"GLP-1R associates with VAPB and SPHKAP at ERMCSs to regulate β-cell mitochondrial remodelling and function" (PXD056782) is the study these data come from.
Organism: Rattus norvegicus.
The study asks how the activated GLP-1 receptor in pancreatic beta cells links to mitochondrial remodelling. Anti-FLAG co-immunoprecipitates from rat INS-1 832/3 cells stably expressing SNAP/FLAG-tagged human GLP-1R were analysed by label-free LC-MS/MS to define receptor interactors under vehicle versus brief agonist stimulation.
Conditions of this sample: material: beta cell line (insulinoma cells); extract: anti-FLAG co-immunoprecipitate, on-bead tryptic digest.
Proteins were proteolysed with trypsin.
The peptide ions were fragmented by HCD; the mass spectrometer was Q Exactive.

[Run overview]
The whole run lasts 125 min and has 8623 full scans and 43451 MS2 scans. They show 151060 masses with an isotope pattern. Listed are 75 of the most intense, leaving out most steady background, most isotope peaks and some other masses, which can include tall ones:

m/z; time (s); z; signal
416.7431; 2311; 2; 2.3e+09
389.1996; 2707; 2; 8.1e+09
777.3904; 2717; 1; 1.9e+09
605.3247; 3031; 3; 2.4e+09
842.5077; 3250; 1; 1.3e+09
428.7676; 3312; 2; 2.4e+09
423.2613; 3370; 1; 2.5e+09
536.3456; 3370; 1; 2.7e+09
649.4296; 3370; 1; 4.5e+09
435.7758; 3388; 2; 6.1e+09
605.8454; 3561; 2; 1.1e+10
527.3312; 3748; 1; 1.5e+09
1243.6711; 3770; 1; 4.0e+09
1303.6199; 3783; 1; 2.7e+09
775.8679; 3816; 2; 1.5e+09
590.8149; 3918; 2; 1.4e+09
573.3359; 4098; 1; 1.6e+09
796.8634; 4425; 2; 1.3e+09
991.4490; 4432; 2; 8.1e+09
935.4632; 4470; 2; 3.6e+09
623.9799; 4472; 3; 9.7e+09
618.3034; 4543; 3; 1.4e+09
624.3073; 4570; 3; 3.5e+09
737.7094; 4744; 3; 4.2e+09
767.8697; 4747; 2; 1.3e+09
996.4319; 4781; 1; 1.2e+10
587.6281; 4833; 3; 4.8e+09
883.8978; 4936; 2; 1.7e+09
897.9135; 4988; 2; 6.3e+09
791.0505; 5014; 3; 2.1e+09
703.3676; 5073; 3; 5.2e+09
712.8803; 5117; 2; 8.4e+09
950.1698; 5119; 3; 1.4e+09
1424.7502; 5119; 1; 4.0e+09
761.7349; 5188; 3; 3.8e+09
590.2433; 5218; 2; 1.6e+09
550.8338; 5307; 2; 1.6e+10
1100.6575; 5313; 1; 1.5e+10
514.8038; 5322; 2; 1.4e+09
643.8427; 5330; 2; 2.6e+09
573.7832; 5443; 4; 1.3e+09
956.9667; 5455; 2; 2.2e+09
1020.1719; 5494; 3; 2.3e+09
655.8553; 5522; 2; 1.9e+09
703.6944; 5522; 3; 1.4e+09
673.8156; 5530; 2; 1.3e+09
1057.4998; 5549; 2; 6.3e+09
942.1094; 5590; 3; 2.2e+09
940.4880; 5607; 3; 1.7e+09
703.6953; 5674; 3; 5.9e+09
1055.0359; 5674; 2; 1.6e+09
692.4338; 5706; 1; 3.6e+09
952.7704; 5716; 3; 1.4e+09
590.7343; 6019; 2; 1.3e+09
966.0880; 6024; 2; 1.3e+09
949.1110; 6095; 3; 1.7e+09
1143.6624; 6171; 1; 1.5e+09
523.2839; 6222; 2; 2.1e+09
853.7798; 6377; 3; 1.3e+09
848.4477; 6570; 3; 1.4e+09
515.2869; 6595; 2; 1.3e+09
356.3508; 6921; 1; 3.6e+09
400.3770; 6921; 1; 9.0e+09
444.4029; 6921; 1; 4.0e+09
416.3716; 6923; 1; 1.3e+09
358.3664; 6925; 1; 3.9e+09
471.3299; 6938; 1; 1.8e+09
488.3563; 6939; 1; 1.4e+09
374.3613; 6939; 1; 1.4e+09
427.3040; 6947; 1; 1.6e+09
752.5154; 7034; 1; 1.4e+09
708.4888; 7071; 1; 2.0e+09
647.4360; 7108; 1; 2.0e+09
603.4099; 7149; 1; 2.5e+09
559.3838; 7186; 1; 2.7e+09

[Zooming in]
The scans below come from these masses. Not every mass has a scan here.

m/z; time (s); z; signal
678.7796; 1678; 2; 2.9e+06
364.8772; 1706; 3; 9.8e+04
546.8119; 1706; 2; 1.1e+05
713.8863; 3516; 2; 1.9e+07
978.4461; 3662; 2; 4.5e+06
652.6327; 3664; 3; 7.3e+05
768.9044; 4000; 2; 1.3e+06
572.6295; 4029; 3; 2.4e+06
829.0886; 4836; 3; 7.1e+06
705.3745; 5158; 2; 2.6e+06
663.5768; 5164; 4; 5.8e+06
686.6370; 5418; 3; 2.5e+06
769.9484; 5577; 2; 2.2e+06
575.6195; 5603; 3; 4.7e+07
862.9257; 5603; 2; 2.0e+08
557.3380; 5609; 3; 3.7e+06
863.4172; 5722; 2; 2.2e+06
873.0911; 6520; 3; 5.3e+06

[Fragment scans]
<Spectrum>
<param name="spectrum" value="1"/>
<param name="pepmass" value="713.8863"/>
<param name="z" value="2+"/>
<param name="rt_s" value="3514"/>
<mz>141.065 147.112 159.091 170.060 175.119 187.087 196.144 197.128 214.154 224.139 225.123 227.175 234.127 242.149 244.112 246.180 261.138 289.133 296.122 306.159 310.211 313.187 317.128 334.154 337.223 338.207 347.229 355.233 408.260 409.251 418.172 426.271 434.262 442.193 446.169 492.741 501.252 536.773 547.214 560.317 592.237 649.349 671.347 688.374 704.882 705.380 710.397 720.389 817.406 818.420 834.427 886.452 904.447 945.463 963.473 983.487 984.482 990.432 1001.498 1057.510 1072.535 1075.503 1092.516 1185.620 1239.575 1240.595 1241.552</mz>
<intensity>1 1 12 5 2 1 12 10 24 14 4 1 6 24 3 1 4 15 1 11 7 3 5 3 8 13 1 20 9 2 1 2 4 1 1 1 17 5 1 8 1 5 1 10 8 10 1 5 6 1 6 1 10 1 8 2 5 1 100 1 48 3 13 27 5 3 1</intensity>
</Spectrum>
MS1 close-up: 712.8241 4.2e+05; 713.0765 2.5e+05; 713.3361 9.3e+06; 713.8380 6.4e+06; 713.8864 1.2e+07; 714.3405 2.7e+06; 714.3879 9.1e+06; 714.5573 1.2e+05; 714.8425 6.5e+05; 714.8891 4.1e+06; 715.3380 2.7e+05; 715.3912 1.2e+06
Marked peaks: 175.119 is y_1 +R, 560.317 is y_6, 688.374 is y_7 +Q, 904.447 is y_9 +SE, 1001.498 is y_10 +P, 501.252 is y_10^2+, 1072.535 is y_11 +A, 536.773 is y_11^2+, 1185.620 is y_12 +I, 242.149 is b_2 +QL, 355.233 is b_3 +I, 426.271 is b_4 +A, 671.347 is y_7-NH3, 983.487 is y_10-H2O, 984.482 is y_10-NH3, 492.741 is y_10-NH3^2+, 224.139 is b_2-H2O, 225.123 is b_2-NH3, 337.223 is b_3-H2O, 338.207 is b_3-NH3, 408.260 is b_4-H2O, 214.154 is a_2, 704.882 is precursor-H2O^2+, 227.175 is int. LI, 442.193 is int. PSEQ, 705.380 is precursor-H2O^2+ isotope
ID: QLIAPSEQGGALSR [very strong, 99%]
Likely interfering peptide: WFEENASQSTVK (2+), giving 147.112 is y_1, 246.180 is y_2, 334.154 is b_2, 347.229 is y_3, 434.262 is y_4, 592.237 is b_4, 649.349 is y_6, 720.389 is y_7, 834.427 is y_8, 963.473 is y_9, 1092.516 is y_10, 1239.575 is y_11

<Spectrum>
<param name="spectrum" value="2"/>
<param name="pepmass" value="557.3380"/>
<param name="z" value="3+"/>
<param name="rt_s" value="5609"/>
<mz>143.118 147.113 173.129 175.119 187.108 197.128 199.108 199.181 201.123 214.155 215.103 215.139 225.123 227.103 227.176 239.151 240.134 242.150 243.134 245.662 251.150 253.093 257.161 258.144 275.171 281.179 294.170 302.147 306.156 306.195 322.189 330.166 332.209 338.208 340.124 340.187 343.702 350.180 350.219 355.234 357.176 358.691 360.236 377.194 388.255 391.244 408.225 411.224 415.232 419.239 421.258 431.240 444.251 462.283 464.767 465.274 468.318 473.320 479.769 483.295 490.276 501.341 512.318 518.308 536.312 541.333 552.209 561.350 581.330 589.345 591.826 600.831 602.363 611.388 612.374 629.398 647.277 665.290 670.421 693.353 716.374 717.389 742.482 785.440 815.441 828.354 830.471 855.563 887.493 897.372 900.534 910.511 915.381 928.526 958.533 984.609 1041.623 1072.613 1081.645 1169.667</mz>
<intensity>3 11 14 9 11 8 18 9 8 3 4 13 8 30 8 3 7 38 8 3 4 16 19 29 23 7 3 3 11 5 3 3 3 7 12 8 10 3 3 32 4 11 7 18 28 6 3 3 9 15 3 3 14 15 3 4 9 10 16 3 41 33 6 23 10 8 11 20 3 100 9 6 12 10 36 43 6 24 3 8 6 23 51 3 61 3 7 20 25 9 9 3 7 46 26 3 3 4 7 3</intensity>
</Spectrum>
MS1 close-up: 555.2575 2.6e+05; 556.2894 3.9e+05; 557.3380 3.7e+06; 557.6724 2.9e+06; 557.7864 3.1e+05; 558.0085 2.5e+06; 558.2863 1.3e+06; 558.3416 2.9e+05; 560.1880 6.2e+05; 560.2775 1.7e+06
Marked peaks: 147.113 is y_1 +K, 275.171 is y_2 +Q, 388.255 is y_3 +L, 501.341 is y_4 +L, 629.398 is y_5 +Q, 742.482 is y_6 +I, 855.563 is y_7 +I, 984.609 is y_8 +E, 541.333 is y_9^2+ +P, 240.134 is b_3 +APA, 377.194 is b_4 +H, 490.276 is b_5 +L, 589.345 is b_6 +V, 343.702 is b_7^2+ +P, 815.441 is b_8 +E, 408.225 is b_8^2+, 928.526 is b_9 +I, 464.767 is b_9^2+, 1169.667 is b_11 +IQ, 257.161 is y_2-H2O, 258.144 is y_2-NH3, 612.374 is y_5-NH3, 910.511 is b_9-H2O, 462.283 is a_5, 561.350 is a_6, 900.534 is a_9, 197.128 is int. VP, 199.108 is int. PE-CO, 199.181 is int. II-CO, 214.155 is int. IQ-CO, 215.139 is int. EI-CO, 225.123 is int. EI-H2O, 227.103 is int. PE, 227.176 is int. II, 242.150 is int. IQ, 243.134 is int. EI, 251.150 is int. HL, 306.156 is int. PAH, 322.189 is int. AHL, 340.187 is int. PEI, 350.219 is int. HLV, 355.234 is int. IIQ, 419.239 is int. PAHL, 421.258 is int. AHLV, 468.318 is int. IIQL, 483.295 is int. QLLQ, 518.308 is int. PAHLV, 581.330 is int. PEIIQ
ID: APAHLVPEIIQLLQK [very strong, 99%]

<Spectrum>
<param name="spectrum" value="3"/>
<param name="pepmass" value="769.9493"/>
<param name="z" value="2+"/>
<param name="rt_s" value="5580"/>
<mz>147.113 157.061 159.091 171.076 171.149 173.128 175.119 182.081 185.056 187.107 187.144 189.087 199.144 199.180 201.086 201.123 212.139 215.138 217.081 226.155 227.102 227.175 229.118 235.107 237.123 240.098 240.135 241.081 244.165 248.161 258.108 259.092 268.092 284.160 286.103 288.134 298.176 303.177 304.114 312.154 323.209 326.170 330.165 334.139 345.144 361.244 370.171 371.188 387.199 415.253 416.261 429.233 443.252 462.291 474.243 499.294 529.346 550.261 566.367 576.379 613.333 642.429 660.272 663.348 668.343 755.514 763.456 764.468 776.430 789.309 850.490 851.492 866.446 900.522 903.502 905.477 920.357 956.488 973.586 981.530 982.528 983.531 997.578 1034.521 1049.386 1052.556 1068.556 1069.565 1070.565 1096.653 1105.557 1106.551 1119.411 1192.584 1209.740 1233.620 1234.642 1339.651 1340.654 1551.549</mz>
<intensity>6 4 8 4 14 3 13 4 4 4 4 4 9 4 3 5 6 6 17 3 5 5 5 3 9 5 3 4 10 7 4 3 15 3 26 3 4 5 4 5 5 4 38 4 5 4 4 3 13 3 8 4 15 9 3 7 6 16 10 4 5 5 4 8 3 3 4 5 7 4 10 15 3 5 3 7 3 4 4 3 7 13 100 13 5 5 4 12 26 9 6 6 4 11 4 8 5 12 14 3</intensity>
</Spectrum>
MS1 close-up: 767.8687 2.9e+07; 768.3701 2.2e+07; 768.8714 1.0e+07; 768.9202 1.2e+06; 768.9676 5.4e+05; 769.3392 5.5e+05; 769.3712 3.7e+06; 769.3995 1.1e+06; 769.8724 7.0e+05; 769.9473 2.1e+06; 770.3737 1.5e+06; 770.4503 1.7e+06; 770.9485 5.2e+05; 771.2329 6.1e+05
Marked peaks: 175.119 is y_1 +R, 303.177 is y_3 +GA, 416.261 is y_4 +L, 900.522 is y_9, 997.578 is y_10 +P, 499.294 is y_10^2+, 1096.653 is y_11 +V, 1209.740 is y_12 +L, 217.081 is b_2 +SE, 330.165 is b_3 +L, 443.252 is b_4 +L, 312.154 is b_3-H2O, 189.087 is a_2, 415.253 is a_4, 370.171 is int. PGSQ
ID: SELLVPGSQLVLGAR [very strong, 98%]

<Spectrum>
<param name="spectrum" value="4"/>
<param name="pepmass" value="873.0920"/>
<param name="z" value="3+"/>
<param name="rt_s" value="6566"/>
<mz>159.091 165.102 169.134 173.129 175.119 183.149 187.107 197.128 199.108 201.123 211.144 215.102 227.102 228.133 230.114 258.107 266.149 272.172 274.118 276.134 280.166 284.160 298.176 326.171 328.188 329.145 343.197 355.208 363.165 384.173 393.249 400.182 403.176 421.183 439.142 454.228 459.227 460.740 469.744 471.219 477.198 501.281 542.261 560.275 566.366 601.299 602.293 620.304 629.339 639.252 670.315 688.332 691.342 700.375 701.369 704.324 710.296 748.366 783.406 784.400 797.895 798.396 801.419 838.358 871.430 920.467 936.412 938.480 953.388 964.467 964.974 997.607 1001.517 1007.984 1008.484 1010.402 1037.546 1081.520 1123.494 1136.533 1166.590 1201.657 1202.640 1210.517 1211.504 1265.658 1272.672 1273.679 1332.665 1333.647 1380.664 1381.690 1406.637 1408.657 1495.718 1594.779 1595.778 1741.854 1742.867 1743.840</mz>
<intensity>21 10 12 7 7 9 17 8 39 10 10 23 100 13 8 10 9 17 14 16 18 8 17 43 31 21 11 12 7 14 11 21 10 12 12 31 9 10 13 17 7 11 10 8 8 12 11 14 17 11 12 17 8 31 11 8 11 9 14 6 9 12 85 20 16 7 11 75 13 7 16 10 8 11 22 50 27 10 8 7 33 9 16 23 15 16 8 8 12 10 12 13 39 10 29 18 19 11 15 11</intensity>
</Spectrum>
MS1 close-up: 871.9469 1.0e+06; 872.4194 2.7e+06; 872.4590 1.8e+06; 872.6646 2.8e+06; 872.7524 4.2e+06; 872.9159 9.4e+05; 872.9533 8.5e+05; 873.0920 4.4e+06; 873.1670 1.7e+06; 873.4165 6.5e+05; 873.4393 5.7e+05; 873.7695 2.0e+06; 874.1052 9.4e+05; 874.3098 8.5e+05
Marked peaks: -
ID: none found

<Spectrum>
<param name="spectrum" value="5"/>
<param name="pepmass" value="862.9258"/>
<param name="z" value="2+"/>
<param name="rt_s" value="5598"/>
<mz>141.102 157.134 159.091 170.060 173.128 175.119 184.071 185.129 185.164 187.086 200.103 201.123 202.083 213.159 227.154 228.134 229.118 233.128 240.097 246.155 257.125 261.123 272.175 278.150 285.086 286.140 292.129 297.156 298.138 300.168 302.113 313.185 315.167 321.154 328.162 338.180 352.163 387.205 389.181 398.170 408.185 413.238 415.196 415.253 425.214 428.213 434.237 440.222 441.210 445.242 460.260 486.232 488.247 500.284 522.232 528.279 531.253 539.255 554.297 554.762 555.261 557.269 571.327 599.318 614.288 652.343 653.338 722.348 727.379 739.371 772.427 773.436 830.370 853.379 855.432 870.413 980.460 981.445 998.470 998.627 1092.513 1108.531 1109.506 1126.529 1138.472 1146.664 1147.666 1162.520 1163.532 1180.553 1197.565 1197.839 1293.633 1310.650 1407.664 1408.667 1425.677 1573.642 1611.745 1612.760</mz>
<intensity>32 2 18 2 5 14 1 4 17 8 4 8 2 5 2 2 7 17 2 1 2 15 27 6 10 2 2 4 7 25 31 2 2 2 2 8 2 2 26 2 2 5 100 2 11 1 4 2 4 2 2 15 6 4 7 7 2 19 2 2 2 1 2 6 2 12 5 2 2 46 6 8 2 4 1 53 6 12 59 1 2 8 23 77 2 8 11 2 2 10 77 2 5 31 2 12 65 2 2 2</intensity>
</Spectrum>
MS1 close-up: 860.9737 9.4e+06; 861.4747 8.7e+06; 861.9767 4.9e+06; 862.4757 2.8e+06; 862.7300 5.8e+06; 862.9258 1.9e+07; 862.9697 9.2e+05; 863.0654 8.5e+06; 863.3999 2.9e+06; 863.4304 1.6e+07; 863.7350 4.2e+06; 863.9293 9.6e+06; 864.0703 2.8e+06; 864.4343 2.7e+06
Marked peaks: 175.119 is y_1 +R, 338.180 is y_2 +Y, 425.214 is y_3 +S, 539.255 is y_4 +N, 652.343 is y_5 +L, 739.371 is y_6 +S, 870.413 is y_7 +M, 998.470 is y_8 +Q, 1126.529 is y_9 +Q, 1197.565 is y_10 +A, 1310.650 is y_11 +L, 1425.677 is y_12 +D, 1611.745 is y_13 +W, 300.168 is b_2 +IW, 415.196 is b_3 +D, 528.279 is b_4 +L, 599.318 is b_5 +A, 727.379 is b_6 +Q, 855.432 is b_7 +Q, 321.154 is y_2-NH3, 408.185 is y_3-NH3, 522.232 is y_4-NH3, 722.348 is y_6-NH3, 853.379 is y_7-NH3, 980.460 is y_8-H2O, 981.445 is y_8-NH3, 1109.506 is y_9-NH3, 554.762 is y_9-H2O^2+, 1293.633 is y_11-NH3, 1407.664 is y_12-H2O, 272.175 is a_2, 387.205 is a_3, 500.284 is a_4, 571.327 is a_5, 157.134 is int. LA-CO, 173.128 is int. SL-CO, 184.071 is int. NS-H2O, 185.129 is int. LA, 200.103 is int. AQ, 201.123 is int. SL, 202.083 is int. NS, 228.134 is int. LN, 229.118 is int. DL, 257.125 is int. QQ, 297.156 is int. SLN-H2O, 302.113 is int. WD, 313.185 is int. LAQ, 315.167 is int. SLN, 328.162 is int. AQQ, 428.213 is int. DLAQ, 486.232 is int. WDLA, 159.091 is imm. W, 555.261 is y_9-H2O^2+ isotope, 1612.760 is y_13 isotope
ID: IWDLAQQMSLNSYR [very strong, 99%]

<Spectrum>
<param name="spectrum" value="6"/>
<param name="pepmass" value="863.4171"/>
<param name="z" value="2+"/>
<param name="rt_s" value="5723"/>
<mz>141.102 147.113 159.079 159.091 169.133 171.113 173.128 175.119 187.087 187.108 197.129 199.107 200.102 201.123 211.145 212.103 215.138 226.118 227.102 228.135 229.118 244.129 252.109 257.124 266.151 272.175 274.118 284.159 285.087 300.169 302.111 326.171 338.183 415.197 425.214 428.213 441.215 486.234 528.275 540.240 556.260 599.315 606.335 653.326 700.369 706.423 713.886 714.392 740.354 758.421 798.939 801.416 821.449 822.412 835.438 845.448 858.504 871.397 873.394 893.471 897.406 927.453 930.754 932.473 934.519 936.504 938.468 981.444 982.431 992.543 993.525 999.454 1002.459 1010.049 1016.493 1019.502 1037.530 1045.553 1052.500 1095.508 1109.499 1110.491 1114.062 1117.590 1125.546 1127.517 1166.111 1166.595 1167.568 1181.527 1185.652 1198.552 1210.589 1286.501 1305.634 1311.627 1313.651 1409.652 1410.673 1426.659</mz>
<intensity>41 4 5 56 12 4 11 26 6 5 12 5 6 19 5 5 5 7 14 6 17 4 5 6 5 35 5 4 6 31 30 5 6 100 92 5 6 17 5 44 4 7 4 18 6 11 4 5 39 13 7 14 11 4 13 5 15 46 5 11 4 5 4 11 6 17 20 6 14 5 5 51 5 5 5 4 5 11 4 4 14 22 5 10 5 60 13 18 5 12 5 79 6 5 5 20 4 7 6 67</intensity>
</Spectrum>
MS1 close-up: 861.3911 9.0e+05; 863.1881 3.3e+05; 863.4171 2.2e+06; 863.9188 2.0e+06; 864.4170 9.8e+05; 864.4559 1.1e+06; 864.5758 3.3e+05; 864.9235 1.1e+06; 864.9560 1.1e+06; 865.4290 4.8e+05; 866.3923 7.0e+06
Compared with scan 5, the neutral mass is about 0.98 Da heavier. Recurring here: scan 5's b_2, b_3, b_4, b_5, y_1, y_2 and y_3. Shifted by that mass: that scan's y_4 to 540.240, y_5 to 653.326, y_6 to 740.354, y_7 to 871.397, y_8 to 999.454.
Marked peaks: 175.119 is y_1 +R, 338.183 is y_2 +Y, 425.214 is y_3 +S, 540.240 is y_4 +N[+0.9840], 653.326 is y_5 +L, 740.354 is y_6 +S, 871.397 is y_7 +M, 999.454 is y_8 +Q, 1127.517 is y_9 +Q, 1198.552 is y_10 +A, 1311.627 is y_11 +L, 1426.659 is y_12 +D, 300.169 is b_2 +IW, 415.197 is b_3 +D, 528.275 is b_4 +L, 599.315 is b_5 +A, 981.444 is y_8-H2O, 982.431 is y_8-NH3, 1109.499 is y_9-H2O, 1110.491 is y_9-NH3, 1181.527 is y_10-NH3, 272.175 is a_2, 173.128 is int. SL-CO, 200.102 is int. AQ, 201.123 is int. SL, 229.118 is int. DL, 257.124 is int. QQ, 274.118 is int. WD-CO, 302.111 is int. WD, 428.213 is int. DLAQ, 486.234 is int. WDLA, 159.091 is imm. W
ID: IWDLAQQMSLN[+0.9840]SYR [very strong, 99%]

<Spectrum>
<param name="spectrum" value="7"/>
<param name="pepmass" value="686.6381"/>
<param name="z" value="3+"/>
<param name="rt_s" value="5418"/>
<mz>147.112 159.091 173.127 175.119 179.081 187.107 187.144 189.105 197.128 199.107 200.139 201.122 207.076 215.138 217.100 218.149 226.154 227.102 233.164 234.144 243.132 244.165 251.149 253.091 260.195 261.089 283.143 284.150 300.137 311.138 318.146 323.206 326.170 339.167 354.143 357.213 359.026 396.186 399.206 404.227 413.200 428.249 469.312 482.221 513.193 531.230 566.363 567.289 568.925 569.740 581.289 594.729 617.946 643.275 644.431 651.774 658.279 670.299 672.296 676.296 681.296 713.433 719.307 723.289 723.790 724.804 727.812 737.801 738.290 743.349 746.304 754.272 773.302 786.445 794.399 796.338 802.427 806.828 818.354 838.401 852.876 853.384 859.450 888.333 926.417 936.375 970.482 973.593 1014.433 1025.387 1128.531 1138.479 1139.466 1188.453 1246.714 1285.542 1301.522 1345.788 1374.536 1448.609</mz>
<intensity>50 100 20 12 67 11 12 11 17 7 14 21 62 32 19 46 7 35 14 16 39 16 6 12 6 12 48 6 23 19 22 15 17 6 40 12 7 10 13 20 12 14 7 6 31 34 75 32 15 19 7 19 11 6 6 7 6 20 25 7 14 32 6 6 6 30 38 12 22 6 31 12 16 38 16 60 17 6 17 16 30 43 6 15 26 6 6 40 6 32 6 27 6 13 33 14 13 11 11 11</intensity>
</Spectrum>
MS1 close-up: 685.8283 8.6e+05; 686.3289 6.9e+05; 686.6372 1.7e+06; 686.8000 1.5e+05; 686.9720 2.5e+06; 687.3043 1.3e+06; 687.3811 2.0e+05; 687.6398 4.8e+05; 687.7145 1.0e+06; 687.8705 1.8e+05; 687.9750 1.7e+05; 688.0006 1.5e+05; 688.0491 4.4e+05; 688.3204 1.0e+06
Marked peaks: 147.112 is y_1 +K, 218.149 is y_2 +A, 404.227 is y_3 +W, 567.289 is y_4 +Y, 284.150 is y_4^2+, 838.401 is y_7 +GVD, 670.299 is y_11^2+, 727.812 is y_12^2+ +D, 796.338 is y_13^2+ +H, 531.230 is y_13^3+, 852.876 is y_14^2+ +L, 568.925 is y_14^3+, 926.417 is y_15^2+ +F, 617.946 is y_15^3+, 207.076 is b_1 +[+43.0058]-Y, 354.143 is b_2 +F, 719.307 is b_5 +LHD, 746.304 is b_12^2+, 200.139 is y_2-H2O, 201.122 is y_2-NH3, 737.801 is b_12-NH3^2+, 179.081 is a_1, 159.091 is imm. W, 853.384 is y_14^2+ isotope
ID: [+43.0058]-YFLHDDRDDGVDYWAK [strong, 90%]

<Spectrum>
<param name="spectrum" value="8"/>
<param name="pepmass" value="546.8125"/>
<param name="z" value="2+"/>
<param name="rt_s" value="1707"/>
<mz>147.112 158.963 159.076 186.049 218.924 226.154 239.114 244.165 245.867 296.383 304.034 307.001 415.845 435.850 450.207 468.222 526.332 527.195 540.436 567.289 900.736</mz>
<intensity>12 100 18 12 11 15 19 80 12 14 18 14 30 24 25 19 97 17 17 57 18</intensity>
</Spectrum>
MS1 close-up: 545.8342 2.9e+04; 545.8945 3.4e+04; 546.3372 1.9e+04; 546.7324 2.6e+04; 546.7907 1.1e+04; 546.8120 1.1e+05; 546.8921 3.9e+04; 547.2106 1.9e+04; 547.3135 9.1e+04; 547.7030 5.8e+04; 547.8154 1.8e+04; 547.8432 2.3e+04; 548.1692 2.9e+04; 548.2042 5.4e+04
Marked peaks: 147.112 is y_1 +K, 244.165 is y_2 +P, 526.332 is y_5 +PGK, 159.076 is b_2 +TG, 468.222 is b_5 +ATH, 567.289 is b_6 +V, 226.154 is y_2-H2O, 450.207 is b_5-H2O, 239.114 is int. TH
ID: TGATHVPGKPK [very strong, 99%]

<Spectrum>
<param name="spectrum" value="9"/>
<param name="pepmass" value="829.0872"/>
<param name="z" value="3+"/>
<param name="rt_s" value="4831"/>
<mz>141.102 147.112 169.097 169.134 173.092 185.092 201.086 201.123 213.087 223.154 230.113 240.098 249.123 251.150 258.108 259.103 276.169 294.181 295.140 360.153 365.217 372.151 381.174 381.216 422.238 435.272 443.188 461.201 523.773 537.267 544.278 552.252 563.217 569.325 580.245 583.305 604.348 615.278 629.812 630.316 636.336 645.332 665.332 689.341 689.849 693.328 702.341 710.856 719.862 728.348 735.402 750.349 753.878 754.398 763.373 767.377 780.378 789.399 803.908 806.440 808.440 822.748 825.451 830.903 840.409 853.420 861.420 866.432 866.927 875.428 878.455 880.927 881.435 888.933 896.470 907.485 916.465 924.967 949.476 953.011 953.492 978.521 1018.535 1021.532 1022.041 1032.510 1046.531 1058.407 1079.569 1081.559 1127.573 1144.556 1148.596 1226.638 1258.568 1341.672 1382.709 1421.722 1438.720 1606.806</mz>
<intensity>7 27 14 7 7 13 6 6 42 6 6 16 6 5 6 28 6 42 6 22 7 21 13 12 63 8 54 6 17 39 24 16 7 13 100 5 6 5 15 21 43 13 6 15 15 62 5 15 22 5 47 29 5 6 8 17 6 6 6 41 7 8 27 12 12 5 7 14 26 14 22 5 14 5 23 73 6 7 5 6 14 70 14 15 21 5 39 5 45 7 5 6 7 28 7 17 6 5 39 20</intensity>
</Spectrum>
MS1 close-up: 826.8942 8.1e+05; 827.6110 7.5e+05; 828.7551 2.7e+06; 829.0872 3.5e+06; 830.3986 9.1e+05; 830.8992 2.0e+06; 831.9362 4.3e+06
Marked peaks: 147.112 is y_1 +K, 294.181 is y_2 +F, 365.217 is y_3 +A, 422.238 is y_4 +G, 537.267 is y_5 +D, 636.336 is y_6 +V, 735.402 is y_7 +V, 806.440 is y_8 +A, 907.485 is y_9 +T, 978.521 is y_10 +A, 1079.569 is y_11 +T, 1226.638 is y_12 +F, 1341.672 is y_13 +D, 1438.720 is y_14 +P, 719.862 is y_14^2+, 1606.806 is y_16 +PA, 803.908 is y_16^2+, 896.470 is y_18^2+ +GK, 953.011 is y_19^2+ +I, 1021.532 is y_20^2+ +H, 259.103 is b_3 +[+43.0058]-ASG, 630.316 is b_13^2+, 840.409 is b_17^2+, 1032.510 is b_21^2+, 276.169 is y_2-H2O, 710.856 is y_14-H2O^2+, 866.927 is b_18-H2O^2+, 916.465 is b_19-H2O^2+, 141.102 is int. PA-CO, 169.097 is int. PA, 173.092 is int. TA, 185.092 is int. PD-CO, 213.087 is int. PD, 223.154 is int. HI-CO, 249.123 is int. FT, 251.150 is int. HI, 360.153 is int. PDF, 381.174 is int. PAPD, 461.201 is int. PDFT, 1022.041 is y_20^2+ isotope
ID: [+43.0058]-ASGNAHIGKPAPDFTATAVVDGAFK [weak, 60%] or anything else [weak, 40%]

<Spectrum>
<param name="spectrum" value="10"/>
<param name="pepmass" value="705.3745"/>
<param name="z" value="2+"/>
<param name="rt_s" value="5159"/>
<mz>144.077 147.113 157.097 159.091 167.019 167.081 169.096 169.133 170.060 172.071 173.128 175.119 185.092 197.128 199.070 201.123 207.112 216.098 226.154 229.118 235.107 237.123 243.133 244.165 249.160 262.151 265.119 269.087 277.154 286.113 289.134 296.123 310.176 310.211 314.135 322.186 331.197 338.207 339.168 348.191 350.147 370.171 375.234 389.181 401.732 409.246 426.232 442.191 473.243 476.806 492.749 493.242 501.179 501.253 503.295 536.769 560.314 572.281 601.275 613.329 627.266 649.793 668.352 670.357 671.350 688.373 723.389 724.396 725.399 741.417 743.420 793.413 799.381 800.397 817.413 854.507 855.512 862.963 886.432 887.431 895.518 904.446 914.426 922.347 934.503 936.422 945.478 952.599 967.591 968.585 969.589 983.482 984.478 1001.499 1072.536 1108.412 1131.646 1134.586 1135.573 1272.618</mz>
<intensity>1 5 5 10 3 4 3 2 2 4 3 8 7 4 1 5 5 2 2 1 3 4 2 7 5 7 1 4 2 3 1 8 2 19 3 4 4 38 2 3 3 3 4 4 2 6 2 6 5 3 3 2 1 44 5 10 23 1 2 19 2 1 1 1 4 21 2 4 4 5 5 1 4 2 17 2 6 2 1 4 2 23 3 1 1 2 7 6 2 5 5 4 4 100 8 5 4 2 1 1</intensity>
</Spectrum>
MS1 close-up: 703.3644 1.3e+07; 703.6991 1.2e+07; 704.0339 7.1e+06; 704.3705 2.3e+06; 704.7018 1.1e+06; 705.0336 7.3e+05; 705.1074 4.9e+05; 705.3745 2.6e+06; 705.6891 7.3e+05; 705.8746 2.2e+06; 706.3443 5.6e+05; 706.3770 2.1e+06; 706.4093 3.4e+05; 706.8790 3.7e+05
Relative to scan 1, this peptide measures about 17.02 Da lighter. Shared peaks include scan 1's y_1, y_6, y_7, y_9, y_10, y_10^2+, y_11 and y_11^2+. Shifted by that mass: that scan's b_3 to 338.207, b_4 to 409.246.
Marked peaks: 175.119 is y_1 +R, 262.151 is y_2 +S, 375.234 is y_3 +L, 503.295 is y_5 +GA, 560.314 is y_6 +G, 688.373 is y_7 +Q, 817.413 is y_8 +E, 904.446 is y_9 +S, 1001.499 is y_10 +P, 501.253 is y_10^2+, 1072.536 is y_11 +A, 536.769 is y_11^2+, 338.207 is b_3 +[-17.0265]-QLI, 409.246 is b_4 +A, 670.357 is y_7-H2O, 671.350 is y_7-NH3, 886.432 is y_9-H2O, 983.482 is y_10-H2O, 984.478 is y_10-NH3, 207.112 is b_2-H2O, 197.128 is a_2, 310.211 is a_3, 157.097 is int. PS-CO, 167.081 is int. PS-H2O, 169.096 is int. AP, 173.128 is int. LS-CO, 185.092 is int. PS, 201.123 is int. LS, 296.123 is int. PSE-H2O, 314.135 is int. PSE, 442.191 is int. PSEQ
ID: [-17.0265]-QLIAPSEQGGALSR [very strong, 99%]

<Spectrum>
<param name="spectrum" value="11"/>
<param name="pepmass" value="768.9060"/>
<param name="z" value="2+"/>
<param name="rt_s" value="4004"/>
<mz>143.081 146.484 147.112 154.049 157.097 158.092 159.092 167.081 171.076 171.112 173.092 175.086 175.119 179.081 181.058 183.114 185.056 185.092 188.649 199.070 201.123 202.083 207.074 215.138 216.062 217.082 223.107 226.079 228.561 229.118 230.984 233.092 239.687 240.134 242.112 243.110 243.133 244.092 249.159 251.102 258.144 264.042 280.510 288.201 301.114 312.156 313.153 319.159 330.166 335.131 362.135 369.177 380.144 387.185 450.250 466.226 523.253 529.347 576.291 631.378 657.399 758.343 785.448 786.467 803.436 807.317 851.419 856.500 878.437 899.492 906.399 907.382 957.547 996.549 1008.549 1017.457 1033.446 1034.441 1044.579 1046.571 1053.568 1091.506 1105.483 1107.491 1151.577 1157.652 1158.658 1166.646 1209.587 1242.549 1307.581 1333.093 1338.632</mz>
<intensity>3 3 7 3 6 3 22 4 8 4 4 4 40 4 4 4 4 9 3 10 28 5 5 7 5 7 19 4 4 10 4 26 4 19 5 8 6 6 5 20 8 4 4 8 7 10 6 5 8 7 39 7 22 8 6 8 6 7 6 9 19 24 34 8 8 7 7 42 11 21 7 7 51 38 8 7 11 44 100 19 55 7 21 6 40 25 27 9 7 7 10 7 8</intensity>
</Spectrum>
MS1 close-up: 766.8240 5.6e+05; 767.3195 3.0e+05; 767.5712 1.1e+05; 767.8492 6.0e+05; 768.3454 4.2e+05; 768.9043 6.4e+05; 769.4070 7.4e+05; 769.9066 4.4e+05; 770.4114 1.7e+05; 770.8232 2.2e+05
Marked peaks: 175.119 is y_1 +R, 288.201 is y_2 +I, 529.347 is y_4 +QL, 657.399 is y_5 +Q, 856.500 is y_7 +AQ, 957.547 is y_8 +T, 1044.579 is y_9 +S, 1157.652 is y_10 +L, 251.102 is b_2 +YS, 380.144 is b_3 +E, 158.092 is y_1-NH3, 233.092 is b_2-H2O, 362.135 is b_3-H2O, 223.107 is a_2, 312.156 is int. SEL-H2O, 330.166 is int. SEL, 1158.658 is y_10 isotope
ID: YSELSTAQQQLIR [very strong, 99%]

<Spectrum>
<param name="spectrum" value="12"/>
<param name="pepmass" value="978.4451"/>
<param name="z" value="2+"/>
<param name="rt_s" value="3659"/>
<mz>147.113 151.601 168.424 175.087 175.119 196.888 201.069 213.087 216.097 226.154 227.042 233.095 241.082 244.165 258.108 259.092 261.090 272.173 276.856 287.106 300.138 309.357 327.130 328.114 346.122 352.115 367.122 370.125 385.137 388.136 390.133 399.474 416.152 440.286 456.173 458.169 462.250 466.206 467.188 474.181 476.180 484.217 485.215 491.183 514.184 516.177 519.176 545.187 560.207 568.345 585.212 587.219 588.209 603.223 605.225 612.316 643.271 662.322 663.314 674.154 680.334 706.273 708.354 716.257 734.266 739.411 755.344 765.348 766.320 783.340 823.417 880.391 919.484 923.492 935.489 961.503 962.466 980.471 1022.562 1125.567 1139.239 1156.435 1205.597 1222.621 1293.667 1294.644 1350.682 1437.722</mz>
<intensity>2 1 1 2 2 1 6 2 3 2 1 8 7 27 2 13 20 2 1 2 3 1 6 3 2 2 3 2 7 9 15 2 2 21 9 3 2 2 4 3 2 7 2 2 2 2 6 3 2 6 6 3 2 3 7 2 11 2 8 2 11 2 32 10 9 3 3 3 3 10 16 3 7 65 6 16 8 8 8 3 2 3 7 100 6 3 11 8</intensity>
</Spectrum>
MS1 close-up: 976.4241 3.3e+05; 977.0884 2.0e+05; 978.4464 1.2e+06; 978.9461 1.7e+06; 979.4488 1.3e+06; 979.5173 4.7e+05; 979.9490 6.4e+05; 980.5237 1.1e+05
Marked peaks: 147.113 is y_1 +K, 244.165 is y_2 +P, 440.286 is y_4 +PV, 568.345 is y_6 +GA, 739.411 is y_8 +GN, 923.492 is y_10 +PS, 462.250 is y_10^2+, 1022.562 is y_11 +V, 1125.567 is y_12 +C, 1222.621 is y_13 +P, 1293.667 is y_14 +A, 1350.682 is y_15 +G, 1437.722 is y_16 +S, 261.090 is b_2 +ME, 390.133 is b_3 +E, 519.176 is b_4 +E, 734.266 is b_7 +SGA, 226.154 is y_2-H2O, 1205.597 is y_13-NH3, 716.257 is b_7-H2O, 233.095 is a_2, 491.183 is a_4, 706.273 is a_7, 201.069 is int. PC, 216.097 is int. SGA, 241.082 is int. EE-H2O, 259.092 is int. EE, 300.138 is int. PCV, 328.114 is int. EES-H2O, 346.122 is int. EES, 370.125 is int. EEE-H2O, 388.136 is int. EEE, 484.217 is int. PSGNGA
ID: MEEESGAPCVPSGNGAPVPK [very strong, 99%]

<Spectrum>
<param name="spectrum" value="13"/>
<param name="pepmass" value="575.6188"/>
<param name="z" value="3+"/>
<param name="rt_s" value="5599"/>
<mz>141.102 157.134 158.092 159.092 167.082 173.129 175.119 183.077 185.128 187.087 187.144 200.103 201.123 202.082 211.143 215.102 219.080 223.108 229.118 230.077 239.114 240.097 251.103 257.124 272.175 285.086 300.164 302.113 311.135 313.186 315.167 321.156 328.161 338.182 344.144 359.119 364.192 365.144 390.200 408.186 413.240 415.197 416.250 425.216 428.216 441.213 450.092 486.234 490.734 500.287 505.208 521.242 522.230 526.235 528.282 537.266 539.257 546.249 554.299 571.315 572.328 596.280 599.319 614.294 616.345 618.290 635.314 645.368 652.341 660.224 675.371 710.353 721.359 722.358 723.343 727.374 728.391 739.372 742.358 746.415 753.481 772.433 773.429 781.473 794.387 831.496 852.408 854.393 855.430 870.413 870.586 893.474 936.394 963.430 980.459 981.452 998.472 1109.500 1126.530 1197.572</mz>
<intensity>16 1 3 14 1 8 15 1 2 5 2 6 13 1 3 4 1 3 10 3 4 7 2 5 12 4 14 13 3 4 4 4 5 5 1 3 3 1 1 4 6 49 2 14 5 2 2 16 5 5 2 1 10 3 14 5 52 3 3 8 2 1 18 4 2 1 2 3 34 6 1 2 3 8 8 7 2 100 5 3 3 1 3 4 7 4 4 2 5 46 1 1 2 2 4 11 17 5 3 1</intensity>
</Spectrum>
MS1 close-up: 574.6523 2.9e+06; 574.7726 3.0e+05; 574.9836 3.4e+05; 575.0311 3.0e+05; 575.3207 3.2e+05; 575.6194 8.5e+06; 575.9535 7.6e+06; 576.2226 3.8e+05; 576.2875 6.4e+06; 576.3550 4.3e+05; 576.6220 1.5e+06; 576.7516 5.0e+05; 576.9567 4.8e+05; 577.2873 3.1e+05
The same neutral mass as scan 5, in a different charge state and at about the same time. Shared peaks include scan 5's y_3, y_4, y_5, y_6, y_7, y_8, y_9 and y_10.
Marked peaks: 175.119 is y_1 +R, 338.182 is y_2 +Y, 425.216 is y_3 +S, 539.257 is y_4 +N, 652.341 is y_5 +L, 739.372 is y_6 +S, 870.413 is y_7 +M, 998.472 is y_8 +Q, 1126.530 is y_9 +Q, 1197.572 is y_10 +A, 415.197 is b_3 +IWD, 528.282 is b_4 +L, 599.319 is b_5 +A, 727.374 is b_6 +Q, 855.430 is b_7 +Q, 158.092 is y_1-NH3, 321.156 is y_2-NH3, 408.186 is y_3-NH3, 521.242 is y_4-H2O, 522.230 is y_4-NH3, 635.314 is y_5-NH3, 721.359 is y_6-H2O, 852.408 is y_7-H2O, 980.459 is y_8-H2O, 981.452 is y_8-NH3, 490.734 is y_8-H2O^2+, 1109.500 is y_9-NH3, 710.353 is b_6-NH3, 272.175 is a_2, 500.287 is a_4, 157.134 is int. LA-CO, 173.129 is int. SL-CO, 185.128 is int. LA, 200.103 is int. AQ, 201.123 is int. SL, 202.082 is int. NS, 219.080 is int. MS, 223.108 is int. SY-CO, 229.118 is int. DL, 251.103 is int. SY, 257.124 is int. QQ, 302.113 is int. WD, 313.186 is int. LAQ, 315.167 is int. SLN, 328.161 is int. AQQ, 365.144 is int. NSY, 428.216 is int. DLAQ, 486.234 is int. WDLA, 159.092 is imm. W
ID: IWDLAQQMSLNSYR [very strong, 99%]

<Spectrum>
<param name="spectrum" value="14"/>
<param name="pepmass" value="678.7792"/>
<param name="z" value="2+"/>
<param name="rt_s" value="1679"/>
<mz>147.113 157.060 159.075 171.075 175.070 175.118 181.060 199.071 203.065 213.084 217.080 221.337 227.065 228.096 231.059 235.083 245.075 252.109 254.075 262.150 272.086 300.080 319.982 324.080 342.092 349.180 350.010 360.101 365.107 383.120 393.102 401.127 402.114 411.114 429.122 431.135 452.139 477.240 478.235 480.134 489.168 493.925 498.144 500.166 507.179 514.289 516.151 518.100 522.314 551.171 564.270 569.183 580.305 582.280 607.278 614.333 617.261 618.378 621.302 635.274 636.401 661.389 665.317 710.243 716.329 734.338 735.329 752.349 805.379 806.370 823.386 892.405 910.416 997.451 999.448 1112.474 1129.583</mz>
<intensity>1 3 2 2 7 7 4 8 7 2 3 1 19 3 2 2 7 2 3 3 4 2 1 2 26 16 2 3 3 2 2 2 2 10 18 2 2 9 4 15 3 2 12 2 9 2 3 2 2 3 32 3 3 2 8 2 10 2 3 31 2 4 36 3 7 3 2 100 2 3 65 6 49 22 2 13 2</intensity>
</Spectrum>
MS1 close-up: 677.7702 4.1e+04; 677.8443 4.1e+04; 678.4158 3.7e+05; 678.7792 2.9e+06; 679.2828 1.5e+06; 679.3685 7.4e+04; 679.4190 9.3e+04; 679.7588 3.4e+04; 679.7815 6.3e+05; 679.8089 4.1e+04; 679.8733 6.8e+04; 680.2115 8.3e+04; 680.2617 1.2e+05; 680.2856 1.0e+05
Marked peaks: 175.118 is y_1 +R, 262.150 is y_2 +S, 349.180 is y_3 +S, 477.240 is y_4 +Q, 564.270 is y_5 +S, 665.317 is y_6 +T, 752.349 is y_7 +S, 823.386 is y_8 +A, 910.416 is y_9 +S, 997.451 is y_10 +S, 1112.474 is y_11 +D, 245.075 is b_2 +ED, 360.101 is b_3 +D, 734.338 is y_7-H2O, 735.329 is y_7-NH3, 805.379 is y_8-H2O, 892.405 is y_9-H2O, 227.065 is b_2-H2O, 342.092 is b_3-H2O, 429.122 is b_4-H2O, 516.151 is b_5-H2O, 217.080 is a_2, 157.060 is int. SS-H2O, 159.075 is int. SA, 175.070 is int. SS, 203.065 is int. DS, 231.059 is int. DD
ID: EDDSSASTSQSSR [very strong, 99%]

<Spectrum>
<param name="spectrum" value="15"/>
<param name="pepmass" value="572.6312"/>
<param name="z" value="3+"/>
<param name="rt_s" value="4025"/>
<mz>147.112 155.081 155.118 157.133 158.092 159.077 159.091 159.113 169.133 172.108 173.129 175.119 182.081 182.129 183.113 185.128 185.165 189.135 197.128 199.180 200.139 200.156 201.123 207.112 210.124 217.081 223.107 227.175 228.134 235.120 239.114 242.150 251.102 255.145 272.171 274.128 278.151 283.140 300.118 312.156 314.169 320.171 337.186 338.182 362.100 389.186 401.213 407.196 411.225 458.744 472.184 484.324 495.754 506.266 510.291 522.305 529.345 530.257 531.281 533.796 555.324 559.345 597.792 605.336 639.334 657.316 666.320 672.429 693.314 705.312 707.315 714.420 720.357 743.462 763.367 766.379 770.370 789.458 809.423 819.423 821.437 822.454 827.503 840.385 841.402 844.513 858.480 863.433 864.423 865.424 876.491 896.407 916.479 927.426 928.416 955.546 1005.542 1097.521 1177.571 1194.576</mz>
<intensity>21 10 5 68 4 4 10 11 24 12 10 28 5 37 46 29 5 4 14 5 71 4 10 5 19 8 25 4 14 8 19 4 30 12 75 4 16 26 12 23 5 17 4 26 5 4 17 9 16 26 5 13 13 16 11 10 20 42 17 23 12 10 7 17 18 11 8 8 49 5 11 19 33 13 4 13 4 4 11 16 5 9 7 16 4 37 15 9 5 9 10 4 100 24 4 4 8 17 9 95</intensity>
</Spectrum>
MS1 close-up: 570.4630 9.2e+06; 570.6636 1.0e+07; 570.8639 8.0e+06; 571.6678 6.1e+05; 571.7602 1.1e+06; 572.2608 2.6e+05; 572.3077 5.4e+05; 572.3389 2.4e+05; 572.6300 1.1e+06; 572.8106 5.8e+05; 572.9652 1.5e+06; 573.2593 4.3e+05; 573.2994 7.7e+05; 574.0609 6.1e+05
Marked peaks: 175.119 is y_1 +R, 272.171 is y_2 +P, 401.213 is y_3 +E, 530.257 is y_4 +E, 693.314 is y_5 +Y, 840.385 is y_6 +F, 927.426 is y_7 +S, 1097.521 is y_9 +GI, 1194.576 is y_10 +P, 597.792 is y_10^2+, 666.320 is y_11^2+ +H, 766.379 is y_13^2+ +VT, 185.128 is b_2 +AL, 522.305 is b_5 +VTH, 789.458 is b_8 +PGI, 876.491 is b_9 +S, 158.092 is y_1-NH3, 255.145 is y_2-NH3, 657.316 is y_11-H2O^2+, 858.480 is b_9-H2O, 1005.542 is b_10-H2O, 157.133 is a_2, 320.171 is int. VTH-H2O, 338.182 is int. VTH
ID: ALVTHPGISFYEEPR [very strong, 99%]

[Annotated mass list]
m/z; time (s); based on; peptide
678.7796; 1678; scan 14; EDDSSASTSQSSR
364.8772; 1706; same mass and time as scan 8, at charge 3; TGATHVPGKPK
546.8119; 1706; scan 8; TGATHVPGKPK
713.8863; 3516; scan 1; QLIAPSEQGGALSR
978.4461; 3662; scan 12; MEEESGAPCVPSGNGAPVPK
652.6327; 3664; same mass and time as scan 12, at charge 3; MEEESGAPCVPSGNGAPVPK
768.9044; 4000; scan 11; YSELSTAQQQLIR
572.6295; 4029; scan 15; ALVTHPGISFYEEPR
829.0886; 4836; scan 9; [+43.0058]-ASGNAHIGKPAPDFTATAVVDGAFK (uncertain)
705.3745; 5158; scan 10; [-17.0265]-QLIAPSEQGGALSR
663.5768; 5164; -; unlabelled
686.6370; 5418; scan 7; [+43.0058]-YFLHDDRDDGVDYWAK
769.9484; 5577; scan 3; SELLVPGSQLVLGAR
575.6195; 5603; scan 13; IWDLAQQMSLNSYR
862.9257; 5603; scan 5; IWDLAQQMSLNSYR
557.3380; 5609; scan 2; APAHLVPEIIQLLQK
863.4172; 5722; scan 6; IWDLAQQMSLN[+0.9840]SYR
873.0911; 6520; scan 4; unlabelled